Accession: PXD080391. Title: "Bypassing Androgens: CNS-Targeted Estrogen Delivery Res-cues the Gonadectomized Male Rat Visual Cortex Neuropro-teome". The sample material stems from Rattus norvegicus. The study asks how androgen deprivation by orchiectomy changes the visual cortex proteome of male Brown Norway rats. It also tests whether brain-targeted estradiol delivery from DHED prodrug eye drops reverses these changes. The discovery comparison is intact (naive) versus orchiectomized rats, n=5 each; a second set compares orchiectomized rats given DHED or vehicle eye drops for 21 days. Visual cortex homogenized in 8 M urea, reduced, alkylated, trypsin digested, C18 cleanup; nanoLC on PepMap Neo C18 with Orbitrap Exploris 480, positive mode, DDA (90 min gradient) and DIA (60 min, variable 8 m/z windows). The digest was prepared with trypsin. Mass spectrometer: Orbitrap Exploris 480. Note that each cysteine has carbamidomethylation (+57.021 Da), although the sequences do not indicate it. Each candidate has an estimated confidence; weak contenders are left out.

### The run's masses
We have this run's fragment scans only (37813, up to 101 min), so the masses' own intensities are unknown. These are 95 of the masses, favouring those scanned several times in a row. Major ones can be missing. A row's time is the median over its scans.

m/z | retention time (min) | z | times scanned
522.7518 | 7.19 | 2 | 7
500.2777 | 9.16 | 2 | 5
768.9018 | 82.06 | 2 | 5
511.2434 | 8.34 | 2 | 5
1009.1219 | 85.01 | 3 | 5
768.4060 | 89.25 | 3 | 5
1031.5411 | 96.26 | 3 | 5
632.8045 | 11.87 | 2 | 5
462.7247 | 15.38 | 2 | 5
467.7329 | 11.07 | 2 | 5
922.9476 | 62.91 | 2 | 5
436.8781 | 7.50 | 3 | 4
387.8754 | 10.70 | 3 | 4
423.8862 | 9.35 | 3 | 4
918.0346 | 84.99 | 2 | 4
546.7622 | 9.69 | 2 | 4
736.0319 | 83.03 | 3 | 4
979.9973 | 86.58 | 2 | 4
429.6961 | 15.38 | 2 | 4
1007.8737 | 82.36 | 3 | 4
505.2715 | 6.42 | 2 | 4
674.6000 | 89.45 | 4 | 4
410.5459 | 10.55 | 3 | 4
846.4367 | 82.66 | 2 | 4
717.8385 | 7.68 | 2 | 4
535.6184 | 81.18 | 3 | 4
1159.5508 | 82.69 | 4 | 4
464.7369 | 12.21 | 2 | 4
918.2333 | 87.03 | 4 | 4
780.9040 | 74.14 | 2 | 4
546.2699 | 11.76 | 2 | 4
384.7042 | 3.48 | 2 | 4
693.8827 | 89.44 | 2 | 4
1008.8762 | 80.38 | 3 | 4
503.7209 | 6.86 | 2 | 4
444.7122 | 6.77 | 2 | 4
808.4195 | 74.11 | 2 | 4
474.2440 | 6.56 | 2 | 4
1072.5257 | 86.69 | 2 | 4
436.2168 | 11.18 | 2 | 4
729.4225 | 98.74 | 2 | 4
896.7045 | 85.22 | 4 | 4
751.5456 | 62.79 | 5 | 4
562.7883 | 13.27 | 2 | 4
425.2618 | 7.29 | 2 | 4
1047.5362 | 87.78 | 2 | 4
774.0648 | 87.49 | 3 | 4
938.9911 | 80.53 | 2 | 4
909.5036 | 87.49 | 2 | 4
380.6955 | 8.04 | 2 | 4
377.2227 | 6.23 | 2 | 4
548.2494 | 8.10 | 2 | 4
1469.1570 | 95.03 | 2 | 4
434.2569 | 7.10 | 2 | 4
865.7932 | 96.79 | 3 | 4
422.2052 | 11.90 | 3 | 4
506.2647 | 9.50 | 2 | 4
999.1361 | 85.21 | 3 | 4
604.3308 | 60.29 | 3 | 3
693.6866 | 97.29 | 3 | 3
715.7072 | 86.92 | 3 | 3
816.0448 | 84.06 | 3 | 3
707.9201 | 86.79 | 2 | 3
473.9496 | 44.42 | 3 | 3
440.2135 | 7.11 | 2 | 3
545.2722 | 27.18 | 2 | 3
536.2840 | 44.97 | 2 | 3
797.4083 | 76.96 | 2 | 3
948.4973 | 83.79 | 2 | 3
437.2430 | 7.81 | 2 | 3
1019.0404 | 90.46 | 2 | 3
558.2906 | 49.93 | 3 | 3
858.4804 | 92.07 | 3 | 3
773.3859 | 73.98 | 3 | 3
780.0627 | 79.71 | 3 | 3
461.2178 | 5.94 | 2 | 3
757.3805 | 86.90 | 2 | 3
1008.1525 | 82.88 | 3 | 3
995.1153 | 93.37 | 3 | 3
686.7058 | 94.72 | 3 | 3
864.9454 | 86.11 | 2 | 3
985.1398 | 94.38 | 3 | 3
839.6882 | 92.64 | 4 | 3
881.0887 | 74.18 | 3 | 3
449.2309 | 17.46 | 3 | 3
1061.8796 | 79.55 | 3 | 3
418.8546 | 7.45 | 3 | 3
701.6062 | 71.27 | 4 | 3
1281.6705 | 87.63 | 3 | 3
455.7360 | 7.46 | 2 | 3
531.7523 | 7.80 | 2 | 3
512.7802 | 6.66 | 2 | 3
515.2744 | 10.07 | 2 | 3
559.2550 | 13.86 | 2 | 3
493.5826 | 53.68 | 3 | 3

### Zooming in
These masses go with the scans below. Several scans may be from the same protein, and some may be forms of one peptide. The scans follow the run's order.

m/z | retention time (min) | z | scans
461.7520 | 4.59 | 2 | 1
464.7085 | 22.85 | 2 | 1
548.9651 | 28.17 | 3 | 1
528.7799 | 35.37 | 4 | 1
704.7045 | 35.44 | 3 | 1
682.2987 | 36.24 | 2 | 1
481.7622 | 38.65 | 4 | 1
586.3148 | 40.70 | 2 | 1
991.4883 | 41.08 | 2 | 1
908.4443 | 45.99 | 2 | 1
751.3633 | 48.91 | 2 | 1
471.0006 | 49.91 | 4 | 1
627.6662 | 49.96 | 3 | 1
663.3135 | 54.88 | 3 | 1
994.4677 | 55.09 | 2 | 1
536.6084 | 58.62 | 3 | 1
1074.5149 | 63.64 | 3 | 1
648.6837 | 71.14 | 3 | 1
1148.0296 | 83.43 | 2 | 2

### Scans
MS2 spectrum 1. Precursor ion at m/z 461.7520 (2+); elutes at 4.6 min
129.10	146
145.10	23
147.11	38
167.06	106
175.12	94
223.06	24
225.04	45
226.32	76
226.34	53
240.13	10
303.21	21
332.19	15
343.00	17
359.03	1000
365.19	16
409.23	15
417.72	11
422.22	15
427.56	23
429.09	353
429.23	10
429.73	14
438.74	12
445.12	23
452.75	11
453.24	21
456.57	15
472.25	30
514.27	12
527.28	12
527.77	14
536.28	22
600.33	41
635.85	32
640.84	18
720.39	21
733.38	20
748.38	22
Peptide: ATGQRPHR
Posterior probability: 0.85
Also possible: none
Matched peaks:
145.10,a2
175.12,y1
409.23,y3
417.72,y7-NH3(2+)
452.75,parent-H2O(2+)
453.24,parent-NH3(2+)
514.27,b5
720.39,a7
733.38,y6-NH3
748.38,b7

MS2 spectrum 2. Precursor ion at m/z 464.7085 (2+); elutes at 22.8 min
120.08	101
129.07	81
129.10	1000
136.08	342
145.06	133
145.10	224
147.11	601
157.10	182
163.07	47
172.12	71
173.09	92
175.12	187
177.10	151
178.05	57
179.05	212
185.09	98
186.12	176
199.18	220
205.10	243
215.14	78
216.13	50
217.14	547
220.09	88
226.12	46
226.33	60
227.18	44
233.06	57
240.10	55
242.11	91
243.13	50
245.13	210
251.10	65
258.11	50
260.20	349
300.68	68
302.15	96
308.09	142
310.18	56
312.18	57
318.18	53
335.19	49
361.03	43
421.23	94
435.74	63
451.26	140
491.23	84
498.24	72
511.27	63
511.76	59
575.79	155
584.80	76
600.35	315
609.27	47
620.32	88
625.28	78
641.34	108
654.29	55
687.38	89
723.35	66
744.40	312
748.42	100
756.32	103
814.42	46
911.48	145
Peptide: TAMGEEYK
Posterior probability: 0.98
Also possible: none
Matched peaks:
129.10,y1-H2O
136.08,immonium Y
145.10,a2
147.11,y1
173.09,b2
310.18,y2
625.28,y5
756.32,y6
Probable co-eluting peptide: SPGSPQLSR/2 at m/z 464.75, with y1 175.12, b2 185.09, b3 242.11, y5 600.35, y6 687.38, y7 744.40

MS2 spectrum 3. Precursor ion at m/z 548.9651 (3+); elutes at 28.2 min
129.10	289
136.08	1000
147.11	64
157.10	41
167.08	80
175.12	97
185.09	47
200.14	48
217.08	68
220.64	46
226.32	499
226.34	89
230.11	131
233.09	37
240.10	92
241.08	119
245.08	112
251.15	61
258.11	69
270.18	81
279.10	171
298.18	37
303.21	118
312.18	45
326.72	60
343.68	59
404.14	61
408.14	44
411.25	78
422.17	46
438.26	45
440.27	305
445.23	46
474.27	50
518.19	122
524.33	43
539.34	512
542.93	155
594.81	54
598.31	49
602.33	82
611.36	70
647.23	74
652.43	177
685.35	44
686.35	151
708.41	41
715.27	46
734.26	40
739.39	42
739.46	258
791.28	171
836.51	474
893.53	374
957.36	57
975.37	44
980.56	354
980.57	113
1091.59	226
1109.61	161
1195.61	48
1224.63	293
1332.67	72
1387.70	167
Peptide: AKLHDVELHQVAER
Posterior probability: 0.90
Also possible: none
Matched peaks:
175.12,y1
200.14,b2
474.27,y4
598.31,y10(2+)
602.33,y5
739.39,y6
1195.61,y10
1332.67,y11
Probable co-eluting peptide: QEYDESGPSIVHRK/3 at m/z 548.94, with y1 147.11, b2 258.11, y2 303.21, y3 440.27, y4 539.34, y5 652.43, y6 739.46, y7 836.51, y8 893.53, y9 980.56, y10 1109.61, y11 1224.63, y12 1387.70

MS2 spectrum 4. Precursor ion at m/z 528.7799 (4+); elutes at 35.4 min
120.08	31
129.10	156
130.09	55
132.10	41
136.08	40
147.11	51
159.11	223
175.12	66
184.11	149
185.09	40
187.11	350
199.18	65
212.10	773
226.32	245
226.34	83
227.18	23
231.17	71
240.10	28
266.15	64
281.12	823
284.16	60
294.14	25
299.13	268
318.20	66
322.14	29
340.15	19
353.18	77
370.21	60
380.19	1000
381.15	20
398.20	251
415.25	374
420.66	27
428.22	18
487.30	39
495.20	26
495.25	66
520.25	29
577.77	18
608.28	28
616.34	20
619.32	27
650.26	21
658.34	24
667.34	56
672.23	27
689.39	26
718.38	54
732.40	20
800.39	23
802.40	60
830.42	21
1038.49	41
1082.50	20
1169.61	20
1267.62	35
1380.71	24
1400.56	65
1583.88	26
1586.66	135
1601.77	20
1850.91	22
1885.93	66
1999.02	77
Peptide: ILYRPDGQHDGKLFSTHK
Posterior probability: 0.90
Also possible: none
Matched peaks:
120.08,immonium F
129.10,y1-H2O
130.09,y1-NH3
136.08,immonium Y
147.11,y1
184.11,y3-H2O(2+)
199.18,a2
227.18,b2
619.32,y5
732.40,y6
1169.61,y10
1380.71,b12
1885.93,y16
1999.02,y17

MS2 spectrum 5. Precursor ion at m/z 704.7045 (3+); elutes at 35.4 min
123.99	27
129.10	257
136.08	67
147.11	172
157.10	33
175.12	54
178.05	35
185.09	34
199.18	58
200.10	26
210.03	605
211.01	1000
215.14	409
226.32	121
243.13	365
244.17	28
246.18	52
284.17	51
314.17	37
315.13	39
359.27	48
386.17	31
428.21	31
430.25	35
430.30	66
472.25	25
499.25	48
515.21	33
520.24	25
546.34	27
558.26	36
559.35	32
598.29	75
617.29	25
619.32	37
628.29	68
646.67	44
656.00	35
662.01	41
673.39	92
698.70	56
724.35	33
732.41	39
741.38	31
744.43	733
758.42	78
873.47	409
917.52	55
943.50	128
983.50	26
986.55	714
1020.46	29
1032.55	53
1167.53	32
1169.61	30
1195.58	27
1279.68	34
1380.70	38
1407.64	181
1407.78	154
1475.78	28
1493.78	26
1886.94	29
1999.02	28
Same neutral mass as scan 4, in a different charge state and at about the same time. Shared peaks include that scan's b12, y1, y5, y6, y10 and y17.
Peptide: ILYRPDGQHDGKLFSTHK
Posterior probability: 0.99
Also possible: none
Matched peaks:
129.10,y1-H2O
136.08,immonium Y
147.11,y1
199.18,a2
284.17,y2
472.25,y4
546.34,b4
598.29,b10(2+)
619.32,y5
698.70,parent-H2O(3+)
732.41,y6
758.42,b6
917.52,y8
943.50,b8
983.50,b17(2+)
1032.55,y9
1169.61,y10
1195.58,b10
1380.70,b12
1475.78,b13-H2O
1493.78,b13
1999.02,y17

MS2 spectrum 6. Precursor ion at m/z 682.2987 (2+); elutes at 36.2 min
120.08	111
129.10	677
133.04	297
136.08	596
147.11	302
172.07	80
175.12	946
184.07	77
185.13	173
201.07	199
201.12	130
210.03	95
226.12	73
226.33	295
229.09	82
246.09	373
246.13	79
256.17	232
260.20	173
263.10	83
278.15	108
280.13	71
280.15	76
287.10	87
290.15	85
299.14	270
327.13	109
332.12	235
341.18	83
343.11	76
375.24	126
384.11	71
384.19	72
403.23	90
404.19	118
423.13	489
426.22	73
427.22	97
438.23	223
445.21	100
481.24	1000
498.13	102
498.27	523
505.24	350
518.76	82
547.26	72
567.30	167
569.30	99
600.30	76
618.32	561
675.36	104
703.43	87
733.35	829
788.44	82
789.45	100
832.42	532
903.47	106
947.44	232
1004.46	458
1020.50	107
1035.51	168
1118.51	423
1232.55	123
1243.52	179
Peptide: MNNGDVDLTNDR
Posterior probability: 0.99
Also possible: none
Matched peaks:
175.12,y1
246.09,b2
287.10,NGD internal
290.15,y2
343.11,b3-NH3
404.19,y3
505.24,y4
618.32,y5
733.35,y6
832.42,y7
947.44,y8
1004.46,y9
1118.51,y10
1232.55,y11

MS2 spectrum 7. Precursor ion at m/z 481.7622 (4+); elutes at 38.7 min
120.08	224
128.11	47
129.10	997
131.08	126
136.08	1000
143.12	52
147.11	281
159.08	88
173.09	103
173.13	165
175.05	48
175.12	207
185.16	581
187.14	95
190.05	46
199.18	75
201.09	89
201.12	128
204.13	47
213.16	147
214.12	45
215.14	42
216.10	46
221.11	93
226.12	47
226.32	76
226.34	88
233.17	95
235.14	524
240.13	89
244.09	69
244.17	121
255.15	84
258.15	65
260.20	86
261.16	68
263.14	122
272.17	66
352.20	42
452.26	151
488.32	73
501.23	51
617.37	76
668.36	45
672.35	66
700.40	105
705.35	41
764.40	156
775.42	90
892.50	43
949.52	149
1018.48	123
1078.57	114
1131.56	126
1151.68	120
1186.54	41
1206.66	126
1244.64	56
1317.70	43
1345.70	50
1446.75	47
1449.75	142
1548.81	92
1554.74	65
Peptide: IVYVNEKEGGPNNHLLK
Posterior probability: 0.99
Also possible: none
Matched peaks:
129.10,y1-H2O
136.08,immonium Y
147.11,y1
185.16,a2
187.14,y3(2+)
213.16,b2
244.09,EGG internal
260.20,y2
501.23,NEKE internal
668.36,y12(2+)
892.50,y8
949.52,y9
1078.57,y10
1206.66,y11
1317.70,y12-H2O
1449.75,y13
1548.81,y14

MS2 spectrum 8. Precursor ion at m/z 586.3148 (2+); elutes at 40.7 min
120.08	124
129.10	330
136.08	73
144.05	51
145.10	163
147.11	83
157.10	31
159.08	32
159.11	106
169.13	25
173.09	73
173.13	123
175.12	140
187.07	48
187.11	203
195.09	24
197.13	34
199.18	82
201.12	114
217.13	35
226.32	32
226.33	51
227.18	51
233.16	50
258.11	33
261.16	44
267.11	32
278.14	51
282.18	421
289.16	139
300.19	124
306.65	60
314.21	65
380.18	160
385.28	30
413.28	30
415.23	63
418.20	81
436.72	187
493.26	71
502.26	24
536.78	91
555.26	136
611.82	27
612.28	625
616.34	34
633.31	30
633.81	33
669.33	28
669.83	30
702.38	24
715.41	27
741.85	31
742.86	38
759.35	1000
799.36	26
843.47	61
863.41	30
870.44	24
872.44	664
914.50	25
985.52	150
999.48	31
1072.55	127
Peptide: VSILFGHENR
Posterior probability: 0.99
Also possible: none
Matched peaks:
120.08,immonium F
159.11,a2
173.13,SI-CO internal
175.12,y1
187.11,b2
195.09,GH internal
199.18,IL-CO internal
201.12,SI internal
227.18,IL internal
233.16,LF-CO internal
261.16,LF internal
282.18,b3-H2O
289.16,y2
300.19,b3
306.65,y5(2+)
314.21,SIL internal
380.18,y6(2+)
385.28,a4
413.28,b4
418.20,y3
436.72,y7(2+)
493.26,y8(2+)
536.78,y9(2+)
555.26,y4
612.28,y5
759.35,y6
872.44,y7
985.52,y8
1072.55,y9
Probable co-eluting peptide: GEAAGAVQELAR/2 at m/z 586.31, with b2 187.07, b3 258.11, y5 616.34, y6 715.41, y8 843.47, y9 914.50

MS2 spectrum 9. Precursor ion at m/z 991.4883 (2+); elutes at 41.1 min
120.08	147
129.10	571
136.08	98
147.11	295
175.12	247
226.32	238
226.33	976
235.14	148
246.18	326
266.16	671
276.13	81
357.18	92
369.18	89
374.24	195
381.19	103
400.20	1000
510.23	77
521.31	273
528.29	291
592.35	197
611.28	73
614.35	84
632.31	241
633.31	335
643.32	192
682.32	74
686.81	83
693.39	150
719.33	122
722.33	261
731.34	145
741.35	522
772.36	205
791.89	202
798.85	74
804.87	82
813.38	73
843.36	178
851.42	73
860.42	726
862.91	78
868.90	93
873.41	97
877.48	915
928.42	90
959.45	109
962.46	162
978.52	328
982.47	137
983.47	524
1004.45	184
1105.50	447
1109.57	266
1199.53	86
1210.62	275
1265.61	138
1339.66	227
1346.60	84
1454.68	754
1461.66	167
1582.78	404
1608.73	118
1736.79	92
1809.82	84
Peptide: YVHKDETMTPSTAFQVK
Posterior probability: 0.99
Also possible: none
Matched peaks:
120.08,immonium F
129.10,y1-H2O
136.08,immonium Y
147.11,y1
235.14,a2
246.18,y2
266.16,HK internal
276.13,FQ internal
357.18,PSTA internal
374.24,y3
381.19,HKD internal
400.20,b3
510.23,HKDE internal
521.31,y4
528.29,b4
592.35,y5
632.31,PSTAFQ internal
643.32,b5
686.81,b12-H2O(2+)
693.39,y6
719.33,y13-NH3(2+)
722.33,b13-H2O(2+)
731.34,b13(2+)
772.36,b6
791.89,y14(2+)
804.87,b14(2+)
851.42,y15-H2O(2+)
860.42,y15(2+)
868.90,b15(2+)
873.41,b7
877.48,y8
978.52,y9
1004.45,b8
1105.50,b9
1109.57,y10
1210.62,y11
1339.66,y12
1454.68,y13
1461.66,b13
1582.78,y14
1608.73,b14
1736.79,b15

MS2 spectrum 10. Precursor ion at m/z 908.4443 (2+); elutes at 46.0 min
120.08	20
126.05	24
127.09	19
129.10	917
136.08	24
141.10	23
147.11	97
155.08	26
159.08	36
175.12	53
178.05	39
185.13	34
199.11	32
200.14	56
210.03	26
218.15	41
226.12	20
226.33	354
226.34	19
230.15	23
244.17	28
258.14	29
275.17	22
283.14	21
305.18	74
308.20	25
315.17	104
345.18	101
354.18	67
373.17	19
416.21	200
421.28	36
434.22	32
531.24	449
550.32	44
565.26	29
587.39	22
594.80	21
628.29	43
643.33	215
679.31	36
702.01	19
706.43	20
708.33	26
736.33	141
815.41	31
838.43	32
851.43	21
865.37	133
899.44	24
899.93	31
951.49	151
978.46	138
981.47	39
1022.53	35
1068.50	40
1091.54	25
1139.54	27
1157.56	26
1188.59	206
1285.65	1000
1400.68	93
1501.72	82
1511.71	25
Peptide: DAKTDPPIIEGNMESAK
Posterior probability: 0.99
Also possible: none
Matched peaks:
129.10,y1-H2O
147.11,y1
159.08,a2
200.14,y2-H2O
218.15,y2
230.15,KT internal
305.18,y3
308.20,PPI internal
315.17,b3
345.18,KTD internal
416.21,b4
421.28,PPII internal
434.22,y4
531.24,b5
550.32,PPIIE internal
565.26,y5
594.80,y11(2+)
628.29,b6
643.33,y12(2+)
679.31,y6
736.33,y7
815.41,y15(2+)
838.43,b8
865.37,y8
899.44,parent-H2O(2+)
899.93,parent-NH3(2+)
978.46,y9
1091.54,y10
1188.59,y11
1285.65,y12
1400.68,y13
1501.72,y14
1511.71,b14

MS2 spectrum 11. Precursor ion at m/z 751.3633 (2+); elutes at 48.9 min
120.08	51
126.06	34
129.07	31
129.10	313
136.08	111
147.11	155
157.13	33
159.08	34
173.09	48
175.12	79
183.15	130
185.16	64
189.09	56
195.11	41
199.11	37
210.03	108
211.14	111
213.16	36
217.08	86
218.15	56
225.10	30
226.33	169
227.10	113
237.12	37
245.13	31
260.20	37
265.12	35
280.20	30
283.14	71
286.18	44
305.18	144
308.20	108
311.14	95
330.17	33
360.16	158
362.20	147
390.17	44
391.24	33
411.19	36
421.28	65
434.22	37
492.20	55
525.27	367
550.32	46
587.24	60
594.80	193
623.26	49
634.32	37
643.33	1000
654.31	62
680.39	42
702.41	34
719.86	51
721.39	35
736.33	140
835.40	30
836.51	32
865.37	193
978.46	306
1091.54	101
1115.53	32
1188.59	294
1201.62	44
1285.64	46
Against scan 10, this peptide measures about 314.16 Da lighter. Shared peaks include scan 10's y7, y8, y9, y10, y11, y11(2+), y12 and y12(2+). Moved by the same mass: scan 10's b5 to 217.08 (b2 here).
Peptide: TDPPIIEGNMESAK
Posterior probability: 0.99
Also possible: none
Matched peaks:
129.10,y1-H2O
147.11,y1
159.08,SA internal
183.15,PI-CO internal
189.09,a2
195.11,PP internal
211.14,PI internal
217.08,b2
218.15,y2
305.18,y3
308.20,PPI internal
360.16,y7-NH3(2+)
411.19,b4
421.28,PPII internal
434.22,y4
550.32,PPIIE internal
594.80,y11(2+)
634.32,y12-H2O(2+)
643.33,y12(2+)
736.33,y7
865.37,y8
978.46,y9
1091.54,y10
1188.59,y11
1285.64,y12

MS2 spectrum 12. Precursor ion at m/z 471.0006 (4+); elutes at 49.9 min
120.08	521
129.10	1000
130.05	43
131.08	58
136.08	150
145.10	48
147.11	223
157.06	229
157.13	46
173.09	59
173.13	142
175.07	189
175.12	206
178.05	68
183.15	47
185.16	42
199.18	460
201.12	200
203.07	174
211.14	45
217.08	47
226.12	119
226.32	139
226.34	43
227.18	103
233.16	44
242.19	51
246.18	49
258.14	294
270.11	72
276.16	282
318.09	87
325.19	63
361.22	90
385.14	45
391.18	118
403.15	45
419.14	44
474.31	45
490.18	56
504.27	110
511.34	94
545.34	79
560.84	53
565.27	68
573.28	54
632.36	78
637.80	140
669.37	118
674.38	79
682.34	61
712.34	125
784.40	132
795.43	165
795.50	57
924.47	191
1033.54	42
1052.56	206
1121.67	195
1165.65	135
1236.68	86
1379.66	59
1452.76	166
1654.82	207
Peptide: ILSDDTALKEYKIDEK
Posterior probability: 0.99
Also possible: none
Matched peaks:
129.10,y1-H2O
136.08,immonium Y
147.11,y1
199.18,a2
227.18,b2
258.14,y2-H2O
276.16,y2
318.09,SDD internal
391.18,y3
403.15,DDTA internal
419.14,SDDT internal
504.27,y4
632.36,y5
669.37,y11(2+)
784.40,y13(2+)
795.43,y6
924.47,y7
1052.56,y8
1165.65,y9
1236.68,y10
1452.76,y12
1654.82,y14

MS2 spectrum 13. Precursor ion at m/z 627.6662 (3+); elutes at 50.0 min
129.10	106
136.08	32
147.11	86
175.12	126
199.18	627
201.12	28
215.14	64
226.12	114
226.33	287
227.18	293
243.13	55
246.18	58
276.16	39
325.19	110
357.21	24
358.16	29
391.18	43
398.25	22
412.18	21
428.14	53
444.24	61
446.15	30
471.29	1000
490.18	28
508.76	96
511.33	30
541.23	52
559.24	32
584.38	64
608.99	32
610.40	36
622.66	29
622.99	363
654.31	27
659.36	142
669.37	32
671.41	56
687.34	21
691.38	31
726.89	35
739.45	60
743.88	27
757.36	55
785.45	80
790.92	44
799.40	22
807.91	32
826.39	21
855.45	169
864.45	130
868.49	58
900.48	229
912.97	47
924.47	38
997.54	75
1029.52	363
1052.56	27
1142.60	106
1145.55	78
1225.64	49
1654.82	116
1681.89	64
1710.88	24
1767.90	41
Same neutral mass as scan 12, at another charge and at about the same time. The peaks in common include that scan's b2, y1, y2, y3, y7, y8, y11(2+) and y14.
Peptide: ILSDDTALKEYKIDEK
Posterior probability: 0.99
Also possible: none
Matched peaks:
129.10,y1-H2O
136.08,immonium Y
147.11,y1
199.18,a2
227.18,b2
276.16,y2
357.21,KID internal
358.16,IDE internal
391.18,y3
669.37,y11(2+)
726.89,y12(2+)
924.47,y7
1052.56,y8
1654.82,y14
1767.90,y15
Probable co-eluting peptide: ILEDNSIPQVK/2 at m/z 628.35, with y2 246.18, y4 471.29, y5 584.38, y6 671.41, y7 785.45, y8 900.48, y9 1029.52, y10 1142.60

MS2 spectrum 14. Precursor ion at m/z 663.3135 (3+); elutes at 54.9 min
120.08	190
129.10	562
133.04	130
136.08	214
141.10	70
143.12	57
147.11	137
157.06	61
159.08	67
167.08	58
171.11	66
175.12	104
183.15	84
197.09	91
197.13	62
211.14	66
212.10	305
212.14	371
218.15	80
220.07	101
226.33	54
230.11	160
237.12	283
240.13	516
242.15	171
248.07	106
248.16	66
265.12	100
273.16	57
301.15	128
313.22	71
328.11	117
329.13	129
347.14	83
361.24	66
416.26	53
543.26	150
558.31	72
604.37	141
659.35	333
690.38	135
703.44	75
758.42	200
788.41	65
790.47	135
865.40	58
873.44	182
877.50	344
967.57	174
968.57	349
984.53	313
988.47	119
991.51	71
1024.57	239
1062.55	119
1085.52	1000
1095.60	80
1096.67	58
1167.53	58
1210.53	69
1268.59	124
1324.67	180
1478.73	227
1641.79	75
Peptide: CSVYPLTFDKNENMAAK
Posterior probability: 0.90
Also possible: none
Matched peaks:
120.08,immonium F
129.10,y1-H2O
133.04,a1
136.08,immonium Y
147.11,y1
218.15,y2
220.07,a2
248.07,b2
329.13,b3-H2O
347.14,b3
1268.59,y11
1478.73,y13
1641.79,y14
Probable co-eluting peptide: ASAAFSSVGSVITK/2 at m/z 662.86, with b2 159.08, b3 230.11, y2 248.16, b4 301.15, y3 361.24, y6 604.37, y7 703.44, y8 790.47, b10 865.40, y9 877.50, y10 1024.57, y11 1095.60

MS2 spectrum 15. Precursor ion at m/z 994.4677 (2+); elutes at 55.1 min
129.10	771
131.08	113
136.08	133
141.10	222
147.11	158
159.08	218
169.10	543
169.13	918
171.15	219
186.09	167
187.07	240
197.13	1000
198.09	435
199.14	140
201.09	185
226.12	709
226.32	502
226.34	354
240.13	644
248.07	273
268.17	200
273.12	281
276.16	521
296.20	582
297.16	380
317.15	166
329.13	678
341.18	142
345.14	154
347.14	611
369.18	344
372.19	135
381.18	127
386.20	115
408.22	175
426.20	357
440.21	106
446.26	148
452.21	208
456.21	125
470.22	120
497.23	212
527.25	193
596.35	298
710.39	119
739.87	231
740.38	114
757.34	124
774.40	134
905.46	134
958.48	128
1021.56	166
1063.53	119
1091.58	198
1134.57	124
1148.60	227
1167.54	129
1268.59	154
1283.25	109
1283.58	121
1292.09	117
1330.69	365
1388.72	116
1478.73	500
Same neutral mass as scan 14, at another charge and at about the same time. Shared peaks include that scan's b2, b3, y1, y11 and y13.
Peptide: CSVYPLTFDKNENMAAK
Posterior probability: 0.90
Also possible: none
Matched peaks:
129.10,y1-H2O
136.08,immonium Y
147.11,y1
248.07,b2
329.13,b3-H2O
347.14,b3
739.87,y13(2+)
905.46,y8
1167.54,y10
1268.59,y11
1478.73,y13

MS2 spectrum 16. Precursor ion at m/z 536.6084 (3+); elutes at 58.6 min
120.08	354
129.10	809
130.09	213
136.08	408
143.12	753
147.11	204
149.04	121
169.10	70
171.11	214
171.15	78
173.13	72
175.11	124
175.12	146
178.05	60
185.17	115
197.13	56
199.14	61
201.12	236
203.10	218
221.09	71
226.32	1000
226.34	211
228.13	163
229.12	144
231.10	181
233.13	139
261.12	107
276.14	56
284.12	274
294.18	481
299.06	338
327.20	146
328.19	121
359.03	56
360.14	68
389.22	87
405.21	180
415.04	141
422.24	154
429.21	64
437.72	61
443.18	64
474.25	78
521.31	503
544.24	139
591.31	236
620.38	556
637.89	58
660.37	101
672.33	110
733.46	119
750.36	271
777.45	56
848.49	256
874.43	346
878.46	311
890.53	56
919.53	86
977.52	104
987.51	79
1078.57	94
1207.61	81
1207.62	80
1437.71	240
Peptide: AVTEETVKEFMAPR
Posterior probability: 0.99
Also possible: none
Matched peaks:
120.08,immonium F
143.12,a2
171.11,b2
175.12,y1
229.12,y4-NH3(2+)
360.14,TEE internal
405.21,KEF internal
474.25,y4
750.36,y6
878.46,y7
977.52,y8
1078.57,y9
1207.61,y10
1437.71,y12
Probable co-eluting peptide: TTKPYPADIVVQFK/3 at m/z 536.30, with y1 147.11, b2 203.10, y2 294.18, y3 422.24, y4 521.31, b5 591.31, y5 620.38, y6 733.46, y7 848.49, b8 874.43, y8 919.53, b9 987.51

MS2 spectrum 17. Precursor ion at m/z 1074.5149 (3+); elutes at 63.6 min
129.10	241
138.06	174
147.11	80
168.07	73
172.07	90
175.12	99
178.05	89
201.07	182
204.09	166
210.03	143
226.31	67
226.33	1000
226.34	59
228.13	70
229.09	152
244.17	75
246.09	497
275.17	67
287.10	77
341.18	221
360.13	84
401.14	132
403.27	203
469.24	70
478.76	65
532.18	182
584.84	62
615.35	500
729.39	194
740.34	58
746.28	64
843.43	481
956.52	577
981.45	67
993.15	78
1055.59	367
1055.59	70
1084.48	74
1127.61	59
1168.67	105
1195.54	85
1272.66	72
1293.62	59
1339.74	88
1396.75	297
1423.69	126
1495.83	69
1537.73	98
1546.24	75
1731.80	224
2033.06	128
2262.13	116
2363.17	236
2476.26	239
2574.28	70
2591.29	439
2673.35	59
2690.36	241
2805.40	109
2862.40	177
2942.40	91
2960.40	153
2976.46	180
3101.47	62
Against scan 6, the neutral mass is about 1857.94 Da heavier. The peaks in common include that scan's b2. Shifted by that mass: that scan's y1 to 2033.06 (y18 here), y3 to 2262.13 (y20 here), y4 to 2363.17 (y21 here), y5 to 2476.26 (y22 here), y6 to 2591.29 (y23 here).
Peptide: MNNGDVDLTNDRYSMVGGNLVINNPDKQK
Posterior probability: 0.99
Also possible: none
Matched peaks:
129.10,y1-H2O
147.11,y1
172.07,NG internal
228.13,NL internal
229.09,NN internal
246.09,b2
275.17,y2
287.10,NGD internal
341.18,PDK internal
360.13,b3
401.14,NNGD internal
403.27,y3
469.24,PDKQ internal
478.76,y8(2+)
532.18,b5
584.84,y10(2+)
615.35,y5
729.39,y6
746.28,b7
843.43,y7
956.52,y8
1055.59,y9
1168.67,y10
1339.74,y12
1396.75,y13
1495.83,y14
2033.06,y18
2262.13,y20
2363.17,y21
2476.26,y22
2574.28,y23-NH3
2591.29,y23
2673.35,y24-NH3
2690.36,y24
2805.40,y25
2862.40,y26
2976.46,y27

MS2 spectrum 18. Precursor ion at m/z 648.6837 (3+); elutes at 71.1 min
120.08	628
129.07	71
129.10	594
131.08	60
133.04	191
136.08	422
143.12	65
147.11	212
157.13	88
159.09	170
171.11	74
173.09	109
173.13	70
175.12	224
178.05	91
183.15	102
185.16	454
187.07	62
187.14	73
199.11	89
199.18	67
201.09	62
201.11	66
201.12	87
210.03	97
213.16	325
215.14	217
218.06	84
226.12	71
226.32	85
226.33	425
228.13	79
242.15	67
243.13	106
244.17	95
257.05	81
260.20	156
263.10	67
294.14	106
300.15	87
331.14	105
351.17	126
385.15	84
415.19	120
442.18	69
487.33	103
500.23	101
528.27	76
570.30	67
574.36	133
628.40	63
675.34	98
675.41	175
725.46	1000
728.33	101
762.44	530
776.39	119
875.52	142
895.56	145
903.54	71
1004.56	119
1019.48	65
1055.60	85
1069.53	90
Peptide: VLEPMPTTAEISTSGAVLK
Posterior probability: 0.99
Also possible: none
Matched peaks:
129.10,y1-H2O
147.11,y1
185.16,a2
213.16,b2
228.13,GAV internal
244.17,y5(2+)
260.20,y2
300.15,PTT internal
487.33,y5
500.23,PTTAE internal
570.30,b5
574.36,y6
675.41,y7
762.44,y8
875.52,y9
1004.56,y10
1069.53,b10

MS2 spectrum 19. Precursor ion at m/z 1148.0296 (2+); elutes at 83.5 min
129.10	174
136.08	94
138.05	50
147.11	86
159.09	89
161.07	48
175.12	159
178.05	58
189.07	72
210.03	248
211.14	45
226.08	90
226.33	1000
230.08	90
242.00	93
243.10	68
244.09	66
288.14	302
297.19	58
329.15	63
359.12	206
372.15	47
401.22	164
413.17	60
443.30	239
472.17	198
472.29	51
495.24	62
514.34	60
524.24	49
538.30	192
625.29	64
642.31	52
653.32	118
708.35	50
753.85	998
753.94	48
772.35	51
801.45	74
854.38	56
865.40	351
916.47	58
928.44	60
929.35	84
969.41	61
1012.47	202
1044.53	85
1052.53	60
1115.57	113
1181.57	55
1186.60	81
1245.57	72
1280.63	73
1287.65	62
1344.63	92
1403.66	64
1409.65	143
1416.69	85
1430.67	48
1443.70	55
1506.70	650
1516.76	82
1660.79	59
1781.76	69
Peptide: GMVLLCDPPYHFPDDLSYR
Posterior probability: 0.99
Also possible: none
Matched peaks:
136.08,immonium Y
161.07,a2
175.12,y1
189.07,b2
288.14,b3
401.22,b4
495.24,PPYH internal
538.30,y4
642.31,PPYHF internal
653.32,y5
753.85,y12(2+)
865.40,y7
1012.47,y8
1409.65,y11
1430.67,b12
1506.70,y12
1781.76,y14

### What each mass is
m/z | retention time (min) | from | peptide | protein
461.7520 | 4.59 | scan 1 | ATGQRPHR | Wars1
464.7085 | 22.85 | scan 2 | TAMGEEYK | Wars1
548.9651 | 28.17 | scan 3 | AKLHDVELHQVAER | Gnb5
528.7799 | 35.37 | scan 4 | ILYRPDGQHDGKLFSTHK | Cntn1
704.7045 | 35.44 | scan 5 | ILYRPDGQHDGKLFSTHK | Cntn1
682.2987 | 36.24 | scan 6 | MNNGDVDLTNDR | Cntn1
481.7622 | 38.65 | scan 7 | IVYVNEKEGGPNNHLLK | Cpe
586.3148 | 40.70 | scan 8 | VSILFGHENR | Gnb5
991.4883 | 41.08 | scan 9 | YVHKDETMTPSTAFQVK | Cntn1
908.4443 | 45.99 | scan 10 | DAKTDPPIIEGNMESAK | Cntn1
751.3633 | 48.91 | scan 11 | TDPPIIEGNMESAK | Cntn1
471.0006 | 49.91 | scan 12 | ILSDDTALKEYKIDEK | Rad23b
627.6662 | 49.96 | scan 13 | ILSDDTALKEYKIDEK | Rad23b
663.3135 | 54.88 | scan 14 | CSVYPLTFDKNENMAAK | Gnb5
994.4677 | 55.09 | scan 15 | CSVYPLTFDKNENMAAK | Gnb5
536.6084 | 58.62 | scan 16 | AVTEETVKEFMAPR | Wars1
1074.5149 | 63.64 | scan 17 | MNNGDVDLTNDRYSMVGGNLVINNPDKQK | Cntn1
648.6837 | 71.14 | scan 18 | VLEPMPTTAEISTSGAVLK | Cntn1
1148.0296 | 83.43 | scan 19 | GMVLLCDPPYHFPDDLSYR | Cntn1

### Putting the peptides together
- Scans 1, 2 and 16: 3 peptides of Tryptophan--tRNA ligase, cytoplasmic (Wars1, Q6P7B0). These scans cover residues 56-63, 127-134 and 455-468 of its 481 residues.
- Scans 3, 8, 14 and 15: 3 peptides of Guanine nucleotide-binding protein subunit beta-5 (Gnb5, P62882). These scans cover residues 31-44, 129-145 and 318-327 of its 353 residues.
- Scans 4, 5, 6, 9, 10, 11, 17, 18 and 19: 8 peptides of Contactin-1 (Cntn1, Q63198). These scans cover residues 79-107, 153-171, 278-296, 653-669, 769-785 and 944-961 of its 1021 residues.